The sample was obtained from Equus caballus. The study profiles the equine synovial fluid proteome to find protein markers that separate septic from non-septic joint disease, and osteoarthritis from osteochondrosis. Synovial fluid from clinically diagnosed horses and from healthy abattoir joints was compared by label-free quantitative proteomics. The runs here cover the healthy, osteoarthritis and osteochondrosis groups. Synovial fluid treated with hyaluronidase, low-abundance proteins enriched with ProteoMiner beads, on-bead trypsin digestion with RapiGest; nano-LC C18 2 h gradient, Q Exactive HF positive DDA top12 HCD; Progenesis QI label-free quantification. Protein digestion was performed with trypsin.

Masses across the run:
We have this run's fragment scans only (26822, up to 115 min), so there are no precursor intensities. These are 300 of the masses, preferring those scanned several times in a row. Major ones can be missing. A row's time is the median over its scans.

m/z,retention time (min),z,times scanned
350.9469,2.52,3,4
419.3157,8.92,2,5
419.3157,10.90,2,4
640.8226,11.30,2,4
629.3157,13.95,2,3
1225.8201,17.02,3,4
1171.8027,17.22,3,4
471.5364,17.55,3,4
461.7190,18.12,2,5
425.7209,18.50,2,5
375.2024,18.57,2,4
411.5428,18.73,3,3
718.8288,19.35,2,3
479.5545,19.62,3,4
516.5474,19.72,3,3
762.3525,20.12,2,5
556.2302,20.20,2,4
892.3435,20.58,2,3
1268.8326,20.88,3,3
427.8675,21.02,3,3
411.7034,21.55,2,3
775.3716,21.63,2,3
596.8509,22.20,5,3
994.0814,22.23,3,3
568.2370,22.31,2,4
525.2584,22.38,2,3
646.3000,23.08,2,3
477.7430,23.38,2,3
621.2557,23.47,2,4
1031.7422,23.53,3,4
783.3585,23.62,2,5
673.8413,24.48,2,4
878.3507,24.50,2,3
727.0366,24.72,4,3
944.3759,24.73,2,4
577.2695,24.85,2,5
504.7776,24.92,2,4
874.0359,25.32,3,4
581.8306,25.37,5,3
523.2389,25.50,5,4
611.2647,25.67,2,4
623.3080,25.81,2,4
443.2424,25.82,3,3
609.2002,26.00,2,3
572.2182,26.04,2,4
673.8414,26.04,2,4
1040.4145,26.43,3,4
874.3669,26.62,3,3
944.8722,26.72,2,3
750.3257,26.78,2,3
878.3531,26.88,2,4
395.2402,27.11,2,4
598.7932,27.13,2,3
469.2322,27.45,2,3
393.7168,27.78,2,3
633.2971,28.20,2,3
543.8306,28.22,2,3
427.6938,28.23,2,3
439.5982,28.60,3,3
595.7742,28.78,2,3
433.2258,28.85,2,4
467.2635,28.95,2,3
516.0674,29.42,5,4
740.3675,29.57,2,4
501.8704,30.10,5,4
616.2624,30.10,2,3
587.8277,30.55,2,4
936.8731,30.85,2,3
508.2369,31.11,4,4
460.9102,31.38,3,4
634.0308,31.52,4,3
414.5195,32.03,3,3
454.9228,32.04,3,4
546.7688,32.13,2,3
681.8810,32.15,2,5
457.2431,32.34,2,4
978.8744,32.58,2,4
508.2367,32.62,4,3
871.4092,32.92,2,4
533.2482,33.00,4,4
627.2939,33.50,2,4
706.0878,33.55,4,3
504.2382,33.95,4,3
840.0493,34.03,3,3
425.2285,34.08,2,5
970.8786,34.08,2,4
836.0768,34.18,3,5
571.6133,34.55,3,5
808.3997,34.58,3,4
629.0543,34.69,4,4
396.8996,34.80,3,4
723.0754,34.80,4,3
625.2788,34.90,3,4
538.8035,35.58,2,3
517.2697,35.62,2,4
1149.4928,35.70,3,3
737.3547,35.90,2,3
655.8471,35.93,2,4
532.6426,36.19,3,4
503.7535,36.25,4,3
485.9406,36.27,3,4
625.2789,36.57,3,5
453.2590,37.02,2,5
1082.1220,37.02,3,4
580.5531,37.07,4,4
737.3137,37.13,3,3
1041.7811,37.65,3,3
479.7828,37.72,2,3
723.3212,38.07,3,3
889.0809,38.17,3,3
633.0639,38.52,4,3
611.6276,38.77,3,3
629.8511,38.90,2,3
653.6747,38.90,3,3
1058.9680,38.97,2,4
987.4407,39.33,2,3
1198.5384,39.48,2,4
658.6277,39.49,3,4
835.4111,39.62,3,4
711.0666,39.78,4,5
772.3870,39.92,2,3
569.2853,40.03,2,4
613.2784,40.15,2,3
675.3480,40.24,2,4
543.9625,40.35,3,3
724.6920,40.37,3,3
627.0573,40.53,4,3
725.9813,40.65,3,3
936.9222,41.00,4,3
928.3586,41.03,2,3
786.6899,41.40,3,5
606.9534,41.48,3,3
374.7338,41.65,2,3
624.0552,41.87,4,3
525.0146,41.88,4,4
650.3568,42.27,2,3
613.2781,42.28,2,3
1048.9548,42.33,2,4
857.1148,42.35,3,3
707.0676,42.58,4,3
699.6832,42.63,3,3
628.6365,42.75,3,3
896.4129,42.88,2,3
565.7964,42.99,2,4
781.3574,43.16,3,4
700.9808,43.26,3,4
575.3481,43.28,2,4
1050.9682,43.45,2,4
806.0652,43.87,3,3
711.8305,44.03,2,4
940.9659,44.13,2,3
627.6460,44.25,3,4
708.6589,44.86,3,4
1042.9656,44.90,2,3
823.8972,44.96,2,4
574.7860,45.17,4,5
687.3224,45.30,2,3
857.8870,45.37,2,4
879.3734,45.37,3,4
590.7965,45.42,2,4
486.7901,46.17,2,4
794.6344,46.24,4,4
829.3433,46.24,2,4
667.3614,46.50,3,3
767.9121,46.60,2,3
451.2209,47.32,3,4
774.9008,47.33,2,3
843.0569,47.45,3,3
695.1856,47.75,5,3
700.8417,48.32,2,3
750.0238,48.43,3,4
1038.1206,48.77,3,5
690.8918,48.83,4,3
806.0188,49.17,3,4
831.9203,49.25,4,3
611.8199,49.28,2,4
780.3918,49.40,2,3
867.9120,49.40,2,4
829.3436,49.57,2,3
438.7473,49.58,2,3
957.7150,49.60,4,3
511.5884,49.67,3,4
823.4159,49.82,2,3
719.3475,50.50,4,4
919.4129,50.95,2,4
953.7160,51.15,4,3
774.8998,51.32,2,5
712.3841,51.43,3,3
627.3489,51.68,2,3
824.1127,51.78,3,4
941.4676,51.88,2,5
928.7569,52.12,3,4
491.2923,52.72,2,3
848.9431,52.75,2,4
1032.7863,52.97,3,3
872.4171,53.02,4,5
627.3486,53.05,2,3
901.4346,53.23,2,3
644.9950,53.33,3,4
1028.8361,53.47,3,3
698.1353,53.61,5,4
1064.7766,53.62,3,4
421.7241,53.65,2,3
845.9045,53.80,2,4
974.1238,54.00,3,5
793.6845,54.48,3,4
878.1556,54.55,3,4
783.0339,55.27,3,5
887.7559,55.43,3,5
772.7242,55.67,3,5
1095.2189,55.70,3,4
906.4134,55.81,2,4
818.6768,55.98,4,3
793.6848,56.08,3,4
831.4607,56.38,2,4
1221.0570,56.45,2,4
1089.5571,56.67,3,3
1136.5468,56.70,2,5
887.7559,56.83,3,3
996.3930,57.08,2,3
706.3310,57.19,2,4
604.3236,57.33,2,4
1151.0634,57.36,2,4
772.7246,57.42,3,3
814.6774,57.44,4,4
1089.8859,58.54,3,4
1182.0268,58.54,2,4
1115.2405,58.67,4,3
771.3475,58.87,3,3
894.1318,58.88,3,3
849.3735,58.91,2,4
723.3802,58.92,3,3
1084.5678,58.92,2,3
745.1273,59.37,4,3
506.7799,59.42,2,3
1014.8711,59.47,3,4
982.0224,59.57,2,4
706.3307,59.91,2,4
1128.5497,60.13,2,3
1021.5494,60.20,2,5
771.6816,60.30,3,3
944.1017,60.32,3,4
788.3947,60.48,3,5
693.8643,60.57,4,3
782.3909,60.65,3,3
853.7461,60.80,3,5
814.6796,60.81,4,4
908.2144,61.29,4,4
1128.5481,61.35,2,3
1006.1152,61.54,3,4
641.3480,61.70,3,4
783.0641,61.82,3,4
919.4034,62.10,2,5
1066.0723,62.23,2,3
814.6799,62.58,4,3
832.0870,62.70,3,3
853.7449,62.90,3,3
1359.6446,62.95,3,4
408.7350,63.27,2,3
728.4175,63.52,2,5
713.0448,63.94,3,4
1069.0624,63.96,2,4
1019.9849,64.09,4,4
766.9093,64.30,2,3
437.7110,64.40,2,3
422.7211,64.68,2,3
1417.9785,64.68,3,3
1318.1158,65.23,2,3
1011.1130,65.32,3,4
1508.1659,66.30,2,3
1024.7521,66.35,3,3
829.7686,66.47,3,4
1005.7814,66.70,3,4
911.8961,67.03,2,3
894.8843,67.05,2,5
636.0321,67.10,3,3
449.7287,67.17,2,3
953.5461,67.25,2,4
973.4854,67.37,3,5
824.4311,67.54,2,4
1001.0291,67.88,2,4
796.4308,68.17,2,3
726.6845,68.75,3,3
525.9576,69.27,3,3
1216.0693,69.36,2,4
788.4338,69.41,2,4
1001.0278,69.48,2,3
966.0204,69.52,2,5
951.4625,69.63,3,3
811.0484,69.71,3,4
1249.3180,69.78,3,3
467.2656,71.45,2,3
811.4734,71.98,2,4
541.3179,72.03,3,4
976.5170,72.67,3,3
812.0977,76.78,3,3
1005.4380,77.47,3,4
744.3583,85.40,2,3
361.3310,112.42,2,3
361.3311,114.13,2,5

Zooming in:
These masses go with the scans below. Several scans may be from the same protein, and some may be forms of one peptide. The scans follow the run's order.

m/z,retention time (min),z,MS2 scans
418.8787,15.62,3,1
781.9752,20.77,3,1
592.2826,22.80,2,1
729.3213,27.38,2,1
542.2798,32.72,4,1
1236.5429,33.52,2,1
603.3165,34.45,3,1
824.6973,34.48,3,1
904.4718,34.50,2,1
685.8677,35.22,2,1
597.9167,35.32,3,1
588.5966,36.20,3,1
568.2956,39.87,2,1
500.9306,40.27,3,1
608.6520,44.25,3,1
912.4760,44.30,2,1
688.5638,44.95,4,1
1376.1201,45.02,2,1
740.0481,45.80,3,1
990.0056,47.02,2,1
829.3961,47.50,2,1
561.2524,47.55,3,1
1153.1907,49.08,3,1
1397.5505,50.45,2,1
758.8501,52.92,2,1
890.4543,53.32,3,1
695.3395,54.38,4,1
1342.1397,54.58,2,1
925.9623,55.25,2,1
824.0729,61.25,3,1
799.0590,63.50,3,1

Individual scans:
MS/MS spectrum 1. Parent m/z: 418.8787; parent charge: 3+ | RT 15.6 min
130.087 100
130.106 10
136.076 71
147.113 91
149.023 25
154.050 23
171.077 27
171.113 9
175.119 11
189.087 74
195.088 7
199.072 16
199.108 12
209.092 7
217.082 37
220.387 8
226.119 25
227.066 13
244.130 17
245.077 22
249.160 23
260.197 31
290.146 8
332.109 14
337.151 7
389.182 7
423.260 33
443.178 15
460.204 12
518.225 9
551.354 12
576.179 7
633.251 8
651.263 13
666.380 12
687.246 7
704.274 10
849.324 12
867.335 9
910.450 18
Peak identities: y1-NH3+ (130.087), y1+ (147.113), SE-CO internal (189.087), immonium Y (136.076), SE internal (217.082), y3+ (423.260), y2+ (260.197), ED internal (245.077), y7+ (910.450), DK internal (244.130), SE-H2O internal (199.072), b4-NH3+ (443.178), SED internal (332.109), ED-H2O internal (227.066), y4+ (551.354), b2-NH3+ (199.108), y5+ (666.380), b4+ (460.204), b6+ (704.274), b6-NH3+ (687.246)
Proposed peptide: KSEDEDKYLK, probability 99%
From: Secreted phosphoprotein 1 (SPP1, F7AYC1)

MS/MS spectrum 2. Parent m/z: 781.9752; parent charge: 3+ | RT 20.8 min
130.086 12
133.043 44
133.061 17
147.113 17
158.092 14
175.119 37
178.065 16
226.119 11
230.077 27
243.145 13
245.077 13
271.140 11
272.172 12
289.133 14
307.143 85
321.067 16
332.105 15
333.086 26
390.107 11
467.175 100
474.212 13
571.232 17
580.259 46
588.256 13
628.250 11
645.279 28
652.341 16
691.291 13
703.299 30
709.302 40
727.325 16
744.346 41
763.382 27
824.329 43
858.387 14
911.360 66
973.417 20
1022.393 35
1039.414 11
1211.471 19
Peak identities: y3+ (467.175), y2+ (307.143), y7+ (911.360), y4+ (580.259), immonium C(cam) (133.043), y6+ (824.329), b7+ (744.346), y5+ (709.302), y8-NH3+ (1022.393), b6+ (645.279), ND internal (230.077), DC[+57.0215]G internal (333.086), b9+ (973.417), y10+ (1211.471), y1+ (147.113), b5-NH3+ (571.232), C[+57.0215]C[+57.0215] internal (321.067), b7-NH3+ (727.325), C[+57.0215]NG internal (332.105), b8+ (858.387), y2-H2O+ (289.133), DE internal (245.077), b2+ (243.145), y5-H2O+ (691.291), b5+ (588.256), b4+ (474.212), y1-NH3+ (130.086), y8+ (1039.414), NGV internal (271.140), b2-NH3+ (226.119), NDC[+57.0215] internal (390.107), b6-NH3+ (628.250)
Proposed peptide: KNAC[+57.0215]NGVNDC[+57.0215]GDQSDELC[+57.0215]C[+57.0215]K, probability 99%
From: Complement factor I (CFI, A0A9L0RE17)

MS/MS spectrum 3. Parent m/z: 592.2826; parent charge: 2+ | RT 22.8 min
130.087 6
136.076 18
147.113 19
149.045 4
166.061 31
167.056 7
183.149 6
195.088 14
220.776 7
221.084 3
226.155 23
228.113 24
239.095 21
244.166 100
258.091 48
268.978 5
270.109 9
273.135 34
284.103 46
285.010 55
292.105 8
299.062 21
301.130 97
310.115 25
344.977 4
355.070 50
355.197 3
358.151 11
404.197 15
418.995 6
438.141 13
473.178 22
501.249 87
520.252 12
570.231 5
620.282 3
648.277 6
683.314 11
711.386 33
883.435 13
Peak identities: y2+ (244.166), b2+ (301.130), y4+ (501.249), PC[+57.0215] internal (258.091), a2+ (273.135), y6+ (711.386), HGD internal (310.115), y2-H2O+ (226.155), b4+ (473.178), y1+ (147.113), immonium Y (136.076), y3+ (404.197), HG internal (195.088), y8+ (883.435), b6+ (683.314), b3+ (358.151), GDP internal (270.109), y1-NH3+ (130.087), b5+ (570.231)
Proposed peptide: YHGDPIPC[+57.0215]PK, probability 99%
From: Complement C1s subcomponent (C1S, A0A9L0SXE9)

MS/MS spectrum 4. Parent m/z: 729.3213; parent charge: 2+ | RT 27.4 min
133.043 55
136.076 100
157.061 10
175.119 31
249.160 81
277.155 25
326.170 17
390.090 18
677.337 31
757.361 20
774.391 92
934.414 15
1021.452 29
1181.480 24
Peak identities: immonium Y (136.076), y7+ (774.391), a2+ (249.160), immonium C(cam) (133.043), y6+ (677.337), y1+ (175.119), y9+ (1021.452), b2+ (277.155), y10+ (1181.480), y7-NH3+ (757.361), y8+ (934.414)
Proposed peptide: YIC[+57.0215]SC[+57.0215]PPGYQGR, probability 99%
From: Neurogenic locus notch homolog protein 3 (NOTCH3, A0A9L0TNV8)

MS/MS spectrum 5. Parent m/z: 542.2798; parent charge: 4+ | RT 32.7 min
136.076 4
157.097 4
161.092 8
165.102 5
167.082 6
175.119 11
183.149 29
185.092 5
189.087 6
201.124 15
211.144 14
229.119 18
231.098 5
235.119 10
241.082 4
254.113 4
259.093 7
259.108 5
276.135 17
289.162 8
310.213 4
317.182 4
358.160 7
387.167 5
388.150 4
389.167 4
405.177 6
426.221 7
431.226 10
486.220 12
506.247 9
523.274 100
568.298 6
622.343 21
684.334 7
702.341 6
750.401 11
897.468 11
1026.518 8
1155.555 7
Peak identities: y4+ (523.274), PI-CO internal (183.149), y5+ (622.343), VE internal (229.119), FQ internal (276.135), VE-CO internal (201.124), PI internal (211.144), y7+ (897.468), y6+ (750.401), y1+ (175.119), b4+ (431.226), PH internal (235.119), y4-NH3+ (506.247), y2+ (289.162), a2+ (161.092), y8+ (1026.518), b7-H2O+ (684.334), EE internal (259.093), VEE internal (358.160), y3+ (426.221), y9+ (1155.555), b7+ (702.341), PIVEE internal (568.298), b2+ (189.087), EFQ internal (405.177), PS-H2O internal (167.082), PS internal (185.092), EFQ-H2O internal (387.167), EE-CO internal (231.098), PS-CO internal (157.097), b3+ (317.182), EE-H2O internal (241.082), PIV internal (310.213)
Proposed peptide: TSKNPSSPIVEEFQVPHNR, probability 99%
From: Complement C1s subcomponent (C1S, A0A9L0SXE9)

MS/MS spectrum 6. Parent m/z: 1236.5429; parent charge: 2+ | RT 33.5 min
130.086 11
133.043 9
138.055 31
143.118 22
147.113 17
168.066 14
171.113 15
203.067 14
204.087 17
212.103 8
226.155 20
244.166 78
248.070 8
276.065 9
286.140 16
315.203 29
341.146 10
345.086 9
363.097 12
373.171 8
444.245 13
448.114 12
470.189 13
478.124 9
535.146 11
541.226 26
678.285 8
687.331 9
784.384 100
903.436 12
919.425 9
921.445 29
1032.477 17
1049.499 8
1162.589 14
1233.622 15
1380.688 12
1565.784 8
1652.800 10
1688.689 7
Peak identities: y7+ (784.384), y2+ (244.166), y3+ (315.203), y8+ (921.445), PNEEA internal (541.226), a2+ (143.118), y2-H2O+ (226.155), y1+ (147.113), y9-NH3+ (1032.477), b3+ (286.140), y11+ (1233.622), b2+ (171.113), y10+ (1162.589), DS internal (203.067), PNEE internal (470.189), y4+ (444.245), C[+57.0215]DGD internal (448.114), y8-H2O+ (903.436), y12+ (1380.688), DSC[+57.0215] internal (363.097), y1-NH3+ (130.086), PNE internal (341.146), y16+ (1652.800), C[+57.0215]D internal (276.065), y6+ (687.331), immonium C(cam) (133.043), DSC[+57.0215]D internal (478.124), DSC[+57.0215]-H2O internal (345.086), b4+ (373.171), y15+ (1565.784), PN internal (212.103), SC[+57.0215] internal (248.070), y9+ (1049.499), b17+ (1688.689)
Proposed peptide: GIDSC[+57.0215]DGDSGGAFAIQHPNEEAPK, probability 99%
From: Complement C1s subcomponent (C1S, A0A9L0SXE9)

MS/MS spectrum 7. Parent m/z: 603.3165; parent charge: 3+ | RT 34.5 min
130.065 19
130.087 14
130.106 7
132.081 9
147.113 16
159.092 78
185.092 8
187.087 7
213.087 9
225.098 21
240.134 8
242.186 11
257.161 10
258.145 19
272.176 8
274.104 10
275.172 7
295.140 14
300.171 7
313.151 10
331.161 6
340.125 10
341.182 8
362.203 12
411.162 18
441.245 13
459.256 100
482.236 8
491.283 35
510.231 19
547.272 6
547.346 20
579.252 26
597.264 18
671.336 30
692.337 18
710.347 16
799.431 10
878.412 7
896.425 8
Peak identities: y4+ (459.256), immonium W (159.092), y6+ (671.336), b6-H2O+ (579.252), b2+ (225.098), b5+ (510.231), y2-NH3+ (258.145), b6+ (597.264), b7-H2O+ (692.337), b4+ (411.162), b7+ (710.347), y1+ (147.113), PSQ-H2O internal (295.140), y1-NH3+ (130.087), y4-H2O+ (441.245), y3+ (362.203), LK internal (242.186), SDA internal (274.104), y7+ (799.431), y2-H2O+ (257.161), PSQ internal (313.151), b3+ (340.125), PD internal (213.087), b8+ (896.425), KPD internal (341.182), PS internal (185.092), a5+ (482.236), IW-CO internal (272.176), y2+ (275.172), IW internal (300.171), b8-H2O+ (878.412)
Proposed peptide: HSDAVSIWLKPDPSQK, probability 99%
From: Secreted phosphoprotein 1 (SPP1, F7AYC1)

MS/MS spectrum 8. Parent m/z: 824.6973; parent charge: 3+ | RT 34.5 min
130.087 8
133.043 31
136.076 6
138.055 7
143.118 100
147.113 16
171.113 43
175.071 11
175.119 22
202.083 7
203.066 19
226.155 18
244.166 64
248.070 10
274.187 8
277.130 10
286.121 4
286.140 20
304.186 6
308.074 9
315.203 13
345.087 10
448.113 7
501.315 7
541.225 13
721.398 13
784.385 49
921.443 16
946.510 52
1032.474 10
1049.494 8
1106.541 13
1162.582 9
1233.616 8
Same neutral mass as scan 6, in a different charge state. The peaks in common include that scan's y1+, y2+, y3+, y7+, y8+, y9+, y10+ and y11+.
Peak identities: a2+ (143.118), y2+ (244.166), y7+ (784.385), b2+ (171.113), immonium C(cam) (133.043), b3+ (286.140), DS internal (203.066), y2-H2O+ (226.155), y1+ (147.113), y8+ (921.443), y3+ (315.203), PNEEA internal (541.225), DS-CO internal (175.071), y9-NH3+ (1032.474), SC[+57.0215] internal (248.070), y10+ (1162.582), y11+ (1233.616), y9+ (1049.494), y1-NH3+ (130.087), C[+57.0215]DGD internal (448.113), SGG internal (202.083)
Proposed peptide: GIDSC[+57.0215]DGDSGGAFAIQHPNEEAPK, probability 90%
From: Complement C1s subcomponent (C1S, A0A9L0SXE9)
Probable co-eluting peptide: FSC[+57.0215]M[+15.9949]C[+57.0215]PQGYQVVR (2+), giving y1+ (175.119), y2+ (274.187), y4+ (501.315), y6+ (721.398), y8+ (946.510), y9+ (1106.541)

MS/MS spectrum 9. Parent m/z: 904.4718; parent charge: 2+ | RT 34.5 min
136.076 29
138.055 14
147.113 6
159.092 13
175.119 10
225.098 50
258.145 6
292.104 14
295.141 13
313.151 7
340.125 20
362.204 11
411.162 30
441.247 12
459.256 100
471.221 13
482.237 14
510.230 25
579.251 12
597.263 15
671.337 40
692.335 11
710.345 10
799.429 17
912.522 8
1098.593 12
Same neutral mass as scan 7, at another charge and at about the same time. Recurring here: scan 7's b5+, b6+, b7+, y1+, y3+, y4+, y6+ and y7+.
Peak identities: y4+ (459.256), b2+ (225.098), y6+ (671.337), b4+ (411.162), b5+ (510.230), b3+ (340.125), y7+ (799.429), b6+ (597.263), a5+ (482.237), PSQ-H2O internal (295.141), immonium W (159.092), b6-H2O+ (579.251), y9+ (1098.593), y4-H2O+ (441.247), y3+ (362.204), b7-H2O+ (692.335), b7+ (710.345), y8+ (912.522), PSQ internal (313.151), y1+ (147.113), y2-NH3+ (258.145)
Proposed peptide: HSDAVSIWLKPDPSQK, probability 99%
From: Secreted phosphoprotein 1 (SPP1, F7AYC1)

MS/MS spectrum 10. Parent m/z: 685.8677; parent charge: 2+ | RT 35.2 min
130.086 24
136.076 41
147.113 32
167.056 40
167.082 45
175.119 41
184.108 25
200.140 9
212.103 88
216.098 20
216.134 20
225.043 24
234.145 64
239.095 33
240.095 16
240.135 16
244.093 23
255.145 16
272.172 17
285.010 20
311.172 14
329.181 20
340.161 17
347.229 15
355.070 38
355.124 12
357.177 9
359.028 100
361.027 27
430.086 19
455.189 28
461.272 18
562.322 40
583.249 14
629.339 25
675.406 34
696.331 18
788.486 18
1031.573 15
Peak identities: b2+ (212.103), y2+ (234.145), y5+ (562.322), y6+ (675.406), y1+ (147.113), b4+ (455.189), a2+ (184.108), y1-NH3+ (130.086), QD internal (244.093), y2-H2O+ (216.134), LTN internal (329.181), TN internal (216.098), y4+ (461.272), b6+ (696.331), y7+ (788.486), b3+ (340.161), y9+ (1031.573), y3+ (347.229), b5+ (583.249), LTN-H2O internal (311.172), DQI internal (357.177)
Proposed peptide: PNQDQILTNISK, probability 99%
From: Procollagen C-endopeptidase enhancer (PCOLCE, F6WZ69)

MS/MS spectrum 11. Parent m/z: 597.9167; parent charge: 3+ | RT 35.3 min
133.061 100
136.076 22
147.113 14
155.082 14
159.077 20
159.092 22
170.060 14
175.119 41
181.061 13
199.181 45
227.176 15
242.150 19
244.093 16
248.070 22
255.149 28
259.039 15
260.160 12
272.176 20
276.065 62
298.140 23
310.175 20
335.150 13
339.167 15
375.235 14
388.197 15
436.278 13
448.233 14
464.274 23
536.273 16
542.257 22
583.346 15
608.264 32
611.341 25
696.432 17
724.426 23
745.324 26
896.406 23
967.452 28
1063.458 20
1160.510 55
Peak identities: b2+ (276.065), y10+ (1160.510), y1+ (175.119), y4+ (608.264), y5+ (745.324), a2+ (248.070), y9+ (1063.458), y3+ (448.233), y2+ (335.150)
Proposed peptide: DC[+57.0215]LQDPGGGFHC[+57.0215]LC[+57.0215]R, probability 99%
From: Neurogenic locus notch homolog protein 3 (NOTCH3, A0A9L0TNV8)

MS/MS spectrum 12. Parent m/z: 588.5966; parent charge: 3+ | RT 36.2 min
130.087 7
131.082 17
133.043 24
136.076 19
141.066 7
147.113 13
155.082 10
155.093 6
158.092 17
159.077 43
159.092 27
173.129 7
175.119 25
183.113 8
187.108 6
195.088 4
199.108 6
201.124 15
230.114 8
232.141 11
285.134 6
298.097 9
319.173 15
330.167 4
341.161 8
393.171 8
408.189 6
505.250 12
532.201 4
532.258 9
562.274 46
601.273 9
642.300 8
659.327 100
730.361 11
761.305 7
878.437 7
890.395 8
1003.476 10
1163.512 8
Peak identities: y6+ (659.327), y5+ (562.274), b2+ (159.077), immonium W (159.092), y1+ (175.119), immonium C(cam) (133.043), a2+ (131.082), y1-NH3+ (158.092), y3+ (319.173), y4+ (505.250), y7+ (730.361), y2+ (232.141), y9+ (1003.476), PG internal (155.082), HC[+57.0215] internal (298.097), b6+ (601.273), y8+ (890.395), y6-NH3+ (642.300), y10+ (1163.512), PGW internal (341.161), b3+ (230.114), b7+ (761.305), b2-H2O+ (141.066), FH internal (285.134), SFHC[+57.0215] internal (532.201), y6++ (330.167)
Proposed peptide: TGASFHC[+57.0215]LC[+57.0215]APGWSGR, probability 99%
From: Neurogenic locus notch homolog protein 3 (NOTCH3, A0A9L0TNV8)

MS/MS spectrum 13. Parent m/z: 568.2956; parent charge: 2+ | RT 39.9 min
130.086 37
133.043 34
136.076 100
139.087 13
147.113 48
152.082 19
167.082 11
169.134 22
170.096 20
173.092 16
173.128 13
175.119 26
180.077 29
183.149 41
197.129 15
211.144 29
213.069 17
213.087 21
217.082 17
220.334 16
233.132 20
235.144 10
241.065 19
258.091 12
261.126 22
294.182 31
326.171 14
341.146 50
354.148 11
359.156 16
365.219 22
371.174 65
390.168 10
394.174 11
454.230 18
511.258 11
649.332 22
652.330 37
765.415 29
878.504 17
Peak identities: b3+ (371.174), y1+ (147.113), y1-NH3+ (130.086), y6+ (652.330), a1+ (133.043), y2+ (294.182), y7+ (765.415), y3+ (365.219), y8+ (878.504), GTEA internal (359.156), b2+ (258.091)
Proposed peptide: C[+57.0215]PLLGTEAFK, probability 99%
From: Latent-transforming growth factor beta-binding protein 2 (LTBP2, A0A3Q2GXC3)

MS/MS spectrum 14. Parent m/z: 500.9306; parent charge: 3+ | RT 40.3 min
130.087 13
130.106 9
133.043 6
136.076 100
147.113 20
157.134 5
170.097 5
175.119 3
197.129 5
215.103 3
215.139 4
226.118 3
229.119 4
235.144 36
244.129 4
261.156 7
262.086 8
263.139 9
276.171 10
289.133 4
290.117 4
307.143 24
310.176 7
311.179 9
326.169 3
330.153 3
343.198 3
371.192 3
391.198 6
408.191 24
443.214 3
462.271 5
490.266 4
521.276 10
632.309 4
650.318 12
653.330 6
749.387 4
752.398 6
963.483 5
Peak identities: immonium Y (136.076), a2+ (235.144), y3+ (408.191), y2+ (307.143), y1+ (147.113), y1-NH3+ (130.087), y5+ (650.318), y4+ (521.276), FK internal (276.171), b2+ (263.139), TC[+57.0215] internal (262.086), FKD internal (391.198), b5+ (653.330), immonium C(cam) (133.043), b6+ (752.398), IT-H2O internal (197.129), y8+ (963.483), y6+ (749.387), y5-H2O+ (632.309), VFKD internal (490.266), IT internal (215.139), y2-H2O+ (289.133), y2-NH3+ (290.117), KD internal (244.129), VE internal (229.119), KDV internal (343.198), DV internal (215.103), DVVE internal (443.214)
Proposed peptide: YVFKDVVEITC[+57.0215]K, probability 99%
From: Complement C1s subcomponent (C1S, A0A9L0SXE9)

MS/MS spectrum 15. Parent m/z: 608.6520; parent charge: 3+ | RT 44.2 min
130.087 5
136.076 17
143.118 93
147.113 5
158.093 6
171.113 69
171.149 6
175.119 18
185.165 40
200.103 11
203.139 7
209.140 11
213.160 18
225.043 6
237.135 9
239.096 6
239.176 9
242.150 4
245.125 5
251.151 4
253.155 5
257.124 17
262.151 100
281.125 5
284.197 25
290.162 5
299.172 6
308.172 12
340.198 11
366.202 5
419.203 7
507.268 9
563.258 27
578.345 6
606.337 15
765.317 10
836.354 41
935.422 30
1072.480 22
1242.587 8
Peak identities: y2+ (262.151), a2+ (143.118), b2+ (171.113), y7+ (836.354), VL-CO internal (185.165), y8+ (935.422), y4+ (563.258), b3+ (284.197), y9+ (1072.480), VL internal (213.160), y1+ (175.119), AQG internal (257.124), GLH internal (308.172), AQ internal (200.103), HV-CO internal (209.140), y6+ (765.317), HV internal (237.135), y11+ (1242.587), VAQ internal (299.172), y1-NH3+ (158.093), y2-NH3+ (245.125), LH internal (251.151)
Proposed peptide: AVLVAQGLHVASDWDSR, probability 99%
From: Secreted phosphoprotein 1 (SPP1, F7AYC1)

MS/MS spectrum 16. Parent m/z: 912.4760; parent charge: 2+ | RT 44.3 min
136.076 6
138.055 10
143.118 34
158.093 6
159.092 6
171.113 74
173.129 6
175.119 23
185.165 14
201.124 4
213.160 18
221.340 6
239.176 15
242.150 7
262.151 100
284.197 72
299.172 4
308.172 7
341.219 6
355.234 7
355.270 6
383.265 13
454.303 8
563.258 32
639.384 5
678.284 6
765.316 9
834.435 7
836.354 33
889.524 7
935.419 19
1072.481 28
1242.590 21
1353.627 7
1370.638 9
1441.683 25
Same neutral mass as scan 15, at another charge and at about the same time. Recurring here: that scan's y1+, y2+, y4+, y6+, y7+, y8+, y9+ and y11+.
Peak identities: y2+ (262.151), b2+ (171.113), b3+ (284.197), a2+ (143.118), y7+ (836.354), y4+ (563.258), y9+ (1072.481), y13+ (1441.683), y1+ (175.119), y11+ (1242.590), y8+ (935.419), VL internal (213.160), VL-CO internal (185.165), b4+ (383.265), y6+ (765.316), y12+ (1370.638), b5+ (454.303), y12-NH3+ (1353.627), b9+ (889.524), GLH internal (308.172), a4+ (355.270), y1-NH3+ (158.093), immonium W (159.092), y5+ (678.284), b7+ (639.384), VAQ internal (299.172)
Proposed peptide: AVLVAQGLHVASDWDSR, probability 99%
From: Secreted phosphoprotein 1 (SPP1, F7AYC1)

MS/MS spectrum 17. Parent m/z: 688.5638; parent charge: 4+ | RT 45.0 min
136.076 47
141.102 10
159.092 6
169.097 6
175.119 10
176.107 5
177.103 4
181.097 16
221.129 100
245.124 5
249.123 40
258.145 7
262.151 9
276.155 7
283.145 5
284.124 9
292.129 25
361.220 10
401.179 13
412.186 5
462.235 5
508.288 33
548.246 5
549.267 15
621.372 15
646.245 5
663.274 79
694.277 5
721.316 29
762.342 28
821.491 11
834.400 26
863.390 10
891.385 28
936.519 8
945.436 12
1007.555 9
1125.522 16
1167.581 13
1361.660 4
Peak identities: b5+ (663.274), y4+ (508.288), b6+ (762.342), b7+ (891.385), y5+ (621.372), b3+ (401.179), y10+ (1167.581), y7+ (821.491), y1+ (175.119), a7+ (863.390), y3+ (361.220), PA-CO internal (141.102), y2+ (262.151), PAD internal (284.124), y9+ (1007.555), y8+ (936.519), PA internal (169.097), y2-NH3+ (245.124), b4+ (548.246), b5-NH3+ (646.245), y12+ (1361.660)
Proposed peptide: REDFDVEPADSEGHC[+57.0215]ADSLIFVSR, probability 99%
From: Complement C1s subcomponent (C1S, A0A9L0SXE9)
Probable co-eluting peptide: TFYQIGDSWEK (2+), giving b2+ (249.123), y2+ (276.155), b3+ (412.186), y3+ (462.235), y4+ (549.267), y6+ (721.316), y7+ (834.400), y9+ (1125.522)

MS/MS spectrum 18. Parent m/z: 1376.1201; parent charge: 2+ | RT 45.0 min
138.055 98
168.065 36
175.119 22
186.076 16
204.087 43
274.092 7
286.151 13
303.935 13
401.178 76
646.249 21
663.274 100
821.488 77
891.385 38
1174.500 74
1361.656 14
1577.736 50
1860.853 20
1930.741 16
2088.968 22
Same neutral mass as scan 17, at another charge and at about the same time. Recurring here: scan 17's b3+, b5+, b7+, y1+, y7+ and y12+.
Peak identities: b5+ (663.274), y7+ (821.488), b3+ (401.178), b10+ (1174.500), y14+ (1577.736), b7+ (891.385), y1+ (175.119), y19+ (2088.968), b5-NH3+ (646.249), y17+ (1860.853), b17+ (1930.741), y12+ (1361.656), b2+ (286.151)
Proposed peptide: REDFDVEPADSEGHC[+57.0215]ADSLIFVSR, probability 90%
From: Complement C1s subcomponent (C1S, A0A9L0SXE9)

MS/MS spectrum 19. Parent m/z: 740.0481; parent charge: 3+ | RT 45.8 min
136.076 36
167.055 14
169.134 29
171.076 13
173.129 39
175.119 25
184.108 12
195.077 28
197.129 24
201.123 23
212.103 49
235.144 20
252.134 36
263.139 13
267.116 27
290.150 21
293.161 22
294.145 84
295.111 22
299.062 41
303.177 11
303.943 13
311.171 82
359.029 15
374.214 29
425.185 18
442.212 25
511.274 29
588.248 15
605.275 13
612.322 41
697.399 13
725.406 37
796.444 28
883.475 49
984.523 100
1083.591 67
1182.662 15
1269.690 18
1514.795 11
Peak identities: y9+ (984.523), b3-NH3+ (294.145), b3+ (311.171), y10+ (1083.591), b2+ (212.103), y8+ (883.475), y5+ (612.322), VT-CO internal (173.129), y6+ (725.406), immonium Y (136.076), y3+ (374.214), y4+ (511.274), PV-CO internal (169.134), y7+ (796.444), b2-NH3+ (195.077), MY-CO internal (267.116), b4+ (442.212), y1+ (175.119), PV internal (197.129), VT internal (201.123), b3-H2O+ (293.161), MY internal (295.111), YV-CO internal (235.144), b4-NH3+ (425.185), y12+ (1269.690), y11+ (1182.662), b5-NH3+ (588.248), b5+ (605.275), YV internal (263.139), a2+ (184.108), y15+ (1514.795), y2+ (303.177)
Proposed peptide: NPVMYVGSTSVVTSALTHAQR, probability 99%
From: Complement C1s subcomponent (C1S, A0A9L0SXE9)

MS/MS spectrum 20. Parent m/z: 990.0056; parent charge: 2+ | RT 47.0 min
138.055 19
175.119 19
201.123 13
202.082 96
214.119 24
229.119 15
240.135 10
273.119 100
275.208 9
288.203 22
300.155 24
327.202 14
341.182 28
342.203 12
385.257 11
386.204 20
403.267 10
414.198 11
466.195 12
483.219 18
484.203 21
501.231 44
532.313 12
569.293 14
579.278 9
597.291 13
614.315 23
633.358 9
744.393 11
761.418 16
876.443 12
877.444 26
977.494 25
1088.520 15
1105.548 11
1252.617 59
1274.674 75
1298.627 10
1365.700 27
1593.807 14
Peak identities: b3+ (273.119), b2+ (202.082), y10+ (1252.617), b5+ (501.231), y11+ (1365.700), y8+ (977.494), ALD internal (300.155), b6+ (614.315), b5-NH3+ (484.203), b4+ (386.204), b5-H2O+ (483.219), y6+ (761.418), y9-NH3+ (1088.520), LD internal (229.119), y13+ (1593.807), LD-CO internal (201.123), b6-NH3+ (597.291), y4+ (532.313), LDI internal (342.203), y7+ (876.443), NALD internal (414.198), y9+ (1105.548), y6-NH3+ (744.393), y3-H2O+ (385.257), y3+ (403.267), y5+ (633.358), y2+ (275.208)
Proposed peptide: SNALDIIFQTDQTEQKK, probability 99%
From: Complement C1s subcomponent (C1S, A0A9L0SXE9)

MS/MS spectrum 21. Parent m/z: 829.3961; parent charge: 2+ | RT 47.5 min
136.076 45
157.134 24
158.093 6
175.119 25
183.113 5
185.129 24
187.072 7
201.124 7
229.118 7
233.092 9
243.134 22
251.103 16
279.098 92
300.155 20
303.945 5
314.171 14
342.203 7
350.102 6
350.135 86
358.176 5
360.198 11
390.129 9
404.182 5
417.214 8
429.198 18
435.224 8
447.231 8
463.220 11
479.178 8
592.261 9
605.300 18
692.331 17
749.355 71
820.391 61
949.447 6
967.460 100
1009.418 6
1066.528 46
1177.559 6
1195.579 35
Peak identities: y10+ (967.460), b2+ (279.098), b3+ (350.135), y8+ (749.355), y9+ (820.391), y11+ (1066.528), immonium Y (136.076), y12+ (1195.579), y1+ (175.119), AL-CO internal (157.134), AL internal (185.129), LE internal (243.134), DAL internal (300.155), DALE internal (429.198), y6+ (605.300), y7+ (692.331), a2+ (251.103), ALE internal (314.171), b4+ (463.220), y3+ (360.198), b5+ (592.261), y4+ (447.231), a4+ (435.224), LEV internal (342.203), DA internal (187.072), EV-CO internal (201.124), EV internal (229.118), y1-NH3+ (158.093), y10-H2O+ (949.447), y12-H2O+ (1177.559)
Proposed peptide: YDALEVFAGSGTSGQR, probability 99%
From: Procollagen C-endopeptidase enhancer (PCOLCE, F6WZ69)

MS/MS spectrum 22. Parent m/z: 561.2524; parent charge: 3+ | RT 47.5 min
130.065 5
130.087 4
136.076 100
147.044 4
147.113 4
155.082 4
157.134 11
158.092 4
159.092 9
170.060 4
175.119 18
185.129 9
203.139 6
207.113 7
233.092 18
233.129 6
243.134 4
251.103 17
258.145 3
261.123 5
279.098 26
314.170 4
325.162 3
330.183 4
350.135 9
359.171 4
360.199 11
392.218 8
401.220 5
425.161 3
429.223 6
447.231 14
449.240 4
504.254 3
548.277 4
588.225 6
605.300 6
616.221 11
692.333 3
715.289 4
Compared with scan 21, the neutral mass is about 23.96 Da heavier. The peaks in common include scan 21's b2+, b3+, y1+, y3+, y4+, y6+ and y7+. Shifted by that mass: scan 21's b5+ to 616.221.
Peak identities: immonium Y (136.076), b2+ (279.098), y1+ (175.119), a2+ (251.103), y4+ (447.231), b5+ (616.221), AL-CO internal (157.134), y3+ (360.199), b3+ (350.135), AL internal (185.129), y6+ (605.300), a5+ (588.225), y4-H2O+ (429.223), y1-NH3+ (158.092), y5+ (548.277), b6+ (715.289), y7+ (692.333)
Proposed peptide: YDALEVFAGSGTSGQR plus an aluminium ion in place of three protons (+23.958 Da), site not determined, probability 90%
From: Procollagen C-endopeptidase enhancer (PCOLCE, F6WZ69)

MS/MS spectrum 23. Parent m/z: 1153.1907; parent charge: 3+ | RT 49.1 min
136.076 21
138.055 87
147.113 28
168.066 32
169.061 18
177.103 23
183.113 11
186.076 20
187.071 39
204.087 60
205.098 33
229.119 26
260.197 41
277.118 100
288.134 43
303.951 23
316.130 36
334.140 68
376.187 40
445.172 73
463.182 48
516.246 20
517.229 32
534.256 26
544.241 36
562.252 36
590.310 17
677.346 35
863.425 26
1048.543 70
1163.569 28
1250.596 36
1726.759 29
Peak identities: FE internal (277.118), b4-H2O+ (445.172), y9+ (1048.543), b3+ (334.140), b4+ (463.182), y2+ (260.197), FEV internal (376.187), b2+ (187.071), b3-H2O+ (316.130), y11+ (1250.596), b5-H2O+ (544.241), b5+ (562.252), y6+ (677.346), GF internal (205.098), y15+ (1726.759), y1+ (147.113), y10+ (1163.569), EV internal (229.119), y7+ (863.425), a5+ (534.256), GF-CO internal (177.103), immonium Y (136.076), b2-H2O+ (169.061), y5+ (590.310)
Proposed peptide: EGFEVVQGSVSSTNFYSTC[+57.0215]QSN[+0.9840]GKWSNSELK, probability 90%
From: Complement C1s subcomponent (C1S, A0A9L0SXE9)

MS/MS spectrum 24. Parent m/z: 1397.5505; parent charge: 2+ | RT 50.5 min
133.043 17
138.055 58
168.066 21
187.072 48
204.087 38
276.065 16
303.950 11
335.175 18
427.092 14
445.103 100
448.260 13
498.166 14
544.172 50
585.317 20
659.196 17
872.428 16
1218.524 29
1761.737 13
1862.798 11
Peak identities: b4+ (445.103), b5+ (544.172), GE internal (187.072), y11+ (1218.524), y5+ (585.317), y3+ (335.175), b6+ (659.196), immonium C(cam) (133.043), y8+ (872.428), DC[+57.0215] internal (276.065), b4-H2O+ (427.092), y4+ (448.260), y16+ (1761.737), y17+ (1862.798)
Proposed peptide: C[+39.9949]DGEVDC[+57.0215]ITGEDEIGC[+57.0215]EGTEHLGMK, probability 30%
From: Complement factor I (CFI, A0A9L0RE17), if the peptide is right

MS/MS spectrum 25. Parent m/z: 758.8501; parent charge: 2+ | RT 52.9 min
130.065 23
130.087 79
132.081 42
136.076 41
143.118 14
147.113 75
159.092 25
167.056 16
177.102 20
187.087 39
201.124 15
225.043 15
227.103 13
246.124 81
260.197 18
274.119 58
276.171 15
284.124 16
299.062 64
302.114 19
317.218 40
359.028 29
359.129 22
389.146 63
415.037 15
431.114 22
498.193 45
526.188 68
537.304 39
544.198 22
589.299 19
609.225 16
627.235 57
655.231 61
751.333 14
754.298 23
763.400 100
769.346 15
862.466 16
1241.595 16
Peak identities: y7+ (763.400), a2+ (246.124), y1-NH3+ (130.087), y1+ (147.113), b4+ (526.188), b5+ (655.231), b2+ (274.119), a5+ (627.235), a4+ (498.193), immonium Y (136.076), y3+ (317.218), y5+ (537.304), immonium W (159.092), b6+ (754.298), y2+ (260.197), PEG internal (284.124), y8+ (862.466), PE internal (227.103)
Proposed peptide: SWDIEVPEGYGIK + an aluminium ion in place of three protons (+23.958 Da) (site open), probability 90%
From: Complement C1s subcomponent (C1S, A0A9L0SXE9)

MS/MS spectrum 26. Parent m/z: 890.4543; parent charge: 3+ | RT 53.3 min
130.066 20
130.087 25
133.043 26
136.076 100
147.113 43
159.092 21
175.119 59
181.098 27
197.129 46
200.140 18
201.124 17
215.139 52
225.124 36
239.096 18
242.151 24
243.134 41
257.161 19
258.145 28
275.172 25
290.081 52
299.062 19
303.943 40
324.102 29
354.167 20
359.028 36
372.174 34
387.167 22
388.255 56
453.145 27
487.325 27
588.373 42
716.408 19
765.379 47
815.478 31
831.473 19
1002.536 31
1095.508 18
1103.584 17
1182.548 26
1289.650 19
Peak identities: immonium Y (136.076), y3+ (388.255), EI-CO internal (215.139), C[+57.0215]E internal (290.081), y1+ (147.113), y5+ (588.373), EI internal (243.134), EI-H2O internal (225.124), y9+ (1002.536), b7+ (815.478), YC[+57.0215] internal (324.102), y2-NH3+ (258.145), y4+ (487.325), YC[+57.0215]E internal (453.145), immonium C(cam) (133.043), y1-NH3+ (130.087), y2+ (275.172), LQ internal (242.151), immonium W (159.092), y7+ (831.473), y2-H2O+ (257.161), y12+ (1289.650), b6+ (716.408), b2+ (200.140), TV internal (201.124), y10+ (1103.584)
Proposed peptide: AKQQFLVYC[+57.0215]EIDATGNGWTVLQK, probability 99%
From: Fibrinogen gamma chain (FGG, F6W2Y1)

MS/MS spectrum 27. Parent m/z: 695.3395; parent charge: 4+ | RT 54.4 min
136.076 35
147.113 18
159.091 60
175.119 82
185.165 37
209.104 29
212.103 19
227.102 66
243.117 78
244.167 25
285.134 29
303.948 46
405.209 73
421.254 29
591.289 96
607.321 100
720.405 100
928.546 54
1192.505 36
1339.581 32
Peak identities: b6+ (607.321), b7+ (720.405), y4+ (591.289), y1+ (175.119), y3+ (405.209), PE internal (227.102), immonium W (159.091), a2+ (185.165), y9+ (1192.505), y10+ (1339.581), AH internal (209.104), b4+ (421.254), HF internal (285.134)
Proposed peptide: VLAHADIPELGSVHFDEDELWTER, probability 90%
From: Matrix metalloproteinase-19 (MMP19, A0A9L0TG68)

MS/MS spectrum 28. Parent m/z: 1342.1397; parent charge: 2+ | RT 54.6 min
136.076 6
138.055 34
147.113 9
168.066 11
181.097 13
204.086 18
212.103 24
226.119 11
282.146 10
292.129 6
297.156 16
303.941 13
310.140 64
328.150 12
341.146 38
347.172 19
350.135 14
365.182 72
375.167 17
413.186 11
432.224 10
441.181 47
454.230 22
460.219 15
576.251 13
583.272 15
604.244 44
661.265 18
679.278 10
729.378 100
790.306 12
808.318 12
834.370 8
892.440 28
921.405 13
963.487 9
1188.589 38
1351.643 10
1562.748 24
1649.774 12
Peak identities: y6+ (729.378), b3-H2O+ (310.140), b4-H2O+ (441.181), b5-H2O+ (604.244), PNE internal (341.146), y10+ (1188.589), y7+ (892.440), PN internal (212.103), y13+ (1562.748), PNEI internal (454.230), b6-H2O+ (661.265), PNY internal (375.167), PQA internal (297.156), PNEIE internal (583.272), YPQA internal (460.219), YGE internal (350.135), b8+ (921.405), b7+ (808.318), b7-H2O+ (790.306), y14+ (1649.774), b3+ (328.150), PQ internal (226.119), y11+ (1351.643), b6+ (679.278), y8+ (963.487), y1+ (147.113), immonium Y (136.076)
Proposed peptide: EPTMYGEILSPNYPQAYPNEIEK, probability 99%
From: Complement C1s subcomponent (C1S, A0A9L0SXE9)

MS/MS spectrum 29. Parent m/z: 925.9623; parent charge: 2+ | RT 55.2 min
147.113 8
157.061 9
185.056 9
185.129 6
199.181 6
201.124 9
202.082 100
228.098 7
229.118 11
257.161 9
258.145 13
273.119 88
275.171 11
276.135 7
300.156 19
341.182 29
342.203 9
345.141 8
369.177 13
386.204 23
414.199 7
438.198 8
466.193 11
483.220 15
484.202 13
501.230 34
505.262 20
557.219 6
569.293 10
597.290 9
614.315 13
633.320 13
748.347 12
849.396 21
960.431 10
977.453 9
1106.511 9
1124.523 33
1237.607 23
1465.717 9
Against scan 20, this peptide measures about 128.09 Da lighter. Recurring here: scan 20's b2+, b3+, b4+, b5+ and b6+. Moved by the same mass: scan 20's y5+ to 505.262 (y4+ here), y6+ to 633.320 (y5+ here), y7+ to 748.347 (y6+ here), y8+ to 849.396 (y7+ here), y9+ to 977.453 (y8+ here).
Peak identities: b2+ (202.082), b3+ (273.119), b5+ (501.230), y9+ (1124.523), b4+ (386.204), y10+ (1237.607), y7+ (849.396), y4+ (505.262), ALD internal (300.156), b5-H2O+ (483.220), b6+ (614.315), y2-NH3+ (258.145), b5-NH3+ (484.202), y5+ (633.320), b4-NH3+ (369.177), y6+ (748.347), LD internal (229.118), y2+ (275.171), y8-NH3+ (960.431), b6-NH3+ (597.290), y8+ (977.453), LDI internal (342.203), b2-NH3+ (185.056), y2-H2O+ (257.161), y9-H2O+ (1106.511), y12+ (1465.717), LD-CO internal (201.124), y1+ (147.113), QTD internal (345.141), NALD internal (414.199), FQ internal (276.135), AL internal (185.129)
Proposed peptide: SNALDIIFQTDQTEQK, probability 99%
From: Complement C1s subcomponent (C1S, A0A9L0SXE9)

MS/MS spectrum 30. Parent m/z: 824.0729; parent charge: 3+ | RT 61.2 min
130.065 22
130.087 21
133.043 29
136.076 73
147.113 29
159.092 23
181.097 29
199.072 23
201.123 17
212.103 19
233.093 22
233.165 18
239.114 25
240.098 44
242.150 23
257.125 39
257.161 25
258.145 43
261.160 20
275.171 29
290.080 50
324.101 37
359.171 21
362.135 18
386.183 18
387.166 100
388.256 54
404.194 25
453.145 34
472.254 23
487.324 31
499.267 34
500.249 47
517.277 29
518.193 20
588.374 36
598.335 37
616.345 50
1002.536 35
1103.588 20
Relative to scan 26, the neutral mass is about 199.14 Da lighter. Shared peaks include scan 26's y1+, y2+, y3+, y4+, y5+, y9+ and y10+. Moved by the same mass: scan 26's b6+ to 517.277 (b4+ here), b7+ to 616.345 (b5+ here).
Peak identities: b3-NH3+ (387.166), immonium Y (136.076), y3+ (388.256), C[+57.0215]E internal (290.080), b5+ (616.345), b4-NH3+ (500.249), b2-NH3+ (240.098), y2-NH3+ (258.145), b2+ (257.125), YC[+57.0215] internal (324.101), b5-H2O+ (598.335), y5+ (588.374), y9+ (1002.536), b4-H2O+ (499.267), YC[+57.0215]E internal (453.145), y4+ (487.324), y2+ (275.171), b4+ (517.277), y1+ (147.113), immonium C(cam) (133.043), b3+ (404.194), y2-H2O+ (257.161), b2-H2O+ (239.114), LQ internal (242.150), immonium W (159.092), y1-NH3+ (130.087), C[+57.0215]EID internal (518.193), FL internal (261.160), y10+ (1103.588), b3-H2O+ (386.183), FL-CO internal (233.165), TV internal (201.123)
Proposed peptide: QQFLVYC[+57.0215]EIDATGNGWTVLQK, probability 99%
From: Fibrinogen gamma chain (FGG, F6W2Y1)

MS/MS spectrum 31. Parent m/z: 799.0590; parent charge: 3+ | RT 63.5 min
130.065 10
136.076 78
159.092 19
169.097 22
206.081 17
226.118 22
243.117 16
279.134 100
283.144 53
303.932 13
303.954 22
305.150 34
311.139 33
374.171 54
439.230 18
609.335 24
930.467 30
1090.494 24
Peak identities: immonium Y (136.076), a2+ (283.144), b2+ (311.139), y8+ (930.467), y5+ (609.335), y9+ (1090.494), PQ internal (226.118), immonium W (159.092), y3+ (439.230)
Proposed peptide: FYVAGLVSWGPQC[+57.0215]GTYGIYTR, probability 90%
From: Complement C1s subcomponent (C1S, A0A9L0SXE9)

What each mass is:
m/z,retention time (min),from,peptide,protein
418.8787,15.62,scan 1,KSEDEDKYLK,SPP1
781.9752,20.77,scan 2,KNAC[+57.0215]NGVNDC[+57.0215]GDQSDELC[+57.0215]C[+57.0215]K,CFI
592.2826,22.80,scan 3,YHGDPIPC[+57.0215]PK,C1S
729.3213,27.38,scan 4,YIC[+57.0215]SC[+57.0215]PPGYQGR,NOTCH3
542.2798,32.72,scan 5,TSKNPSSPIVEEFQVPHNR,C1S
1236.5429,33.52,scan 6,GIDSC[+57.0215]DGDSGGAFAIQHPNEEAPK,C1S
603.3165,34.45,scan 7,HSDAVSIWLKPDPSQK,SPP1
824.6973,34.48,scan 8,GIDSC[+57.0215]DGDSGGAFAIQHPNEEAPK,C1S
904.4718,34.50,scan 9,HSDAVSIWLKPDPSQK,SPP1
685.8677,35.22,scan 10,PNQDQILTNISK,PCOLCE
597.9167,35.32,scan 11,DC[+57.0215]LQDPGGGFHC[+57.0215]LC[+57.0215]R,NOTCH3
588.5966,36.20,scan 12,TGASFHC[+57.0215]LC[+57.0215]APGWSGR,NOTCH3
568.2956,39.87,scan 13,C[+57.0215]PLLGTEAFK,LTBP2
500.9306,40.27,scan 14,YVFKDVVEITC[+57.0215]K,C1S
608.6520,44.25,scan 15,AVLVAQGLHVASDWDSR,SPP1
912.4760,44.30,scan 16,AVLVAQGLHVASDWDSR,SPP1
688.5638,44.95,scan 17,REDFDVEPADSEGHC[+57.0215]ADSLIFVSR,C1S
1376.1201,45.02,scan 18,REDFDVEPADSEGHC[+57.0215]ADSLIFVSR,C1S
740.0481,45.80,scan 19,NPVMYVGSTSVVTSALTHAQR,C1S
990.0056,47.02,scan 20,SNALDIIFQTDQTEQKK,C1S
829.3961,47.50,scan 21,YDALEVFAGSGTSGQR,PCOLCE
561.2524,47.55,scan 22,"YDALEVFAGSGTSGQR and an aluminium ion in place of three protons (+23.958 Da), position not fixed by the fragments",PCOLCE
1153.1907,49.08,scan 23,EGFEVVQGSVSSTNFYSTC[+57.0215]QSN[+0.9840]GKWSNSELK,C1S
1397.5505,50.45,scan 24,C[+39.9949]DGEVDC[+57.0215]ITGEDEIGC[+57.0215]EGTEHLGMK (only a guess),"CFI, if the peptide is right"
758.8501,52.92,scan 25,SWDIEVPEGYGIK with an aluminium ion in place of three protons (+23.958 Da) (unlocalised),C1S
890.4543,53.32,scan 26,AKQQFLVYC[+57.0215]EIDATGNGWTVLQK,FGG
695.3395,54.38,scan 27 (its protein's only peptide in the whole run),VLAHADIPELGSVHFDEDELWTER,MMP19 (rests on one peptide)
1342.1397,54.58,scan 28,EPTMYGEILSPNYPQAYPNEIEK,C1S
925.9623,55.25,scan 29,SNALDIIFQTDQTEQK,C1S
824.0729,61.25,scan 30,QQFLVYC[+57.0215]EIDATGNGWTVLQK,FGG
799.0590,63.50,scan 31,FYVAGLVSWGPQC[+57.0215]GTYGIYTR,C1S

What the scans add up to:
- Scans 1, 7, 9, 15 and 16: 3 peptides of Secreted phosphoprotein 1 (SPP1, F7AYC1). These scans cover residues 36-51, 203-219 and 289-298 of its 313 residues.
- Scans 3, 5, 6, 8, 14, 17, 18, 19, 20, 23, 25, 28, 29 and 31: 12 peptides of Complement C1s subcomponent (C1S, A0A9L0SXE9). These scans cover residues 37-72, 108-126, 241-264, 286-302, 308-317, 332-374, 503-523 and 645-689 of its 710 residues.
- Scans 4, 11 and 12: 3 peptides of Neurogenic locus notch homolog protein 3 (NOTCH3, A0A9L0TNV8). These scans cover residues 289-300, 1165-1180 and 1370-1384 of its 2486 residues.
- Scans 10, 21 and 22: 2 peptides of Procollagen C-endopeptidase enhancer (PCOLCE, F6WZ69). These scans cover residues 128-143 and 480-491 of its 495 residues.
- Scans 26 and 30: 2 peptides of Fibrinogen gamma chain (FGG, F6W2Y1). These scans cover residues 207-229 of its 444 residues.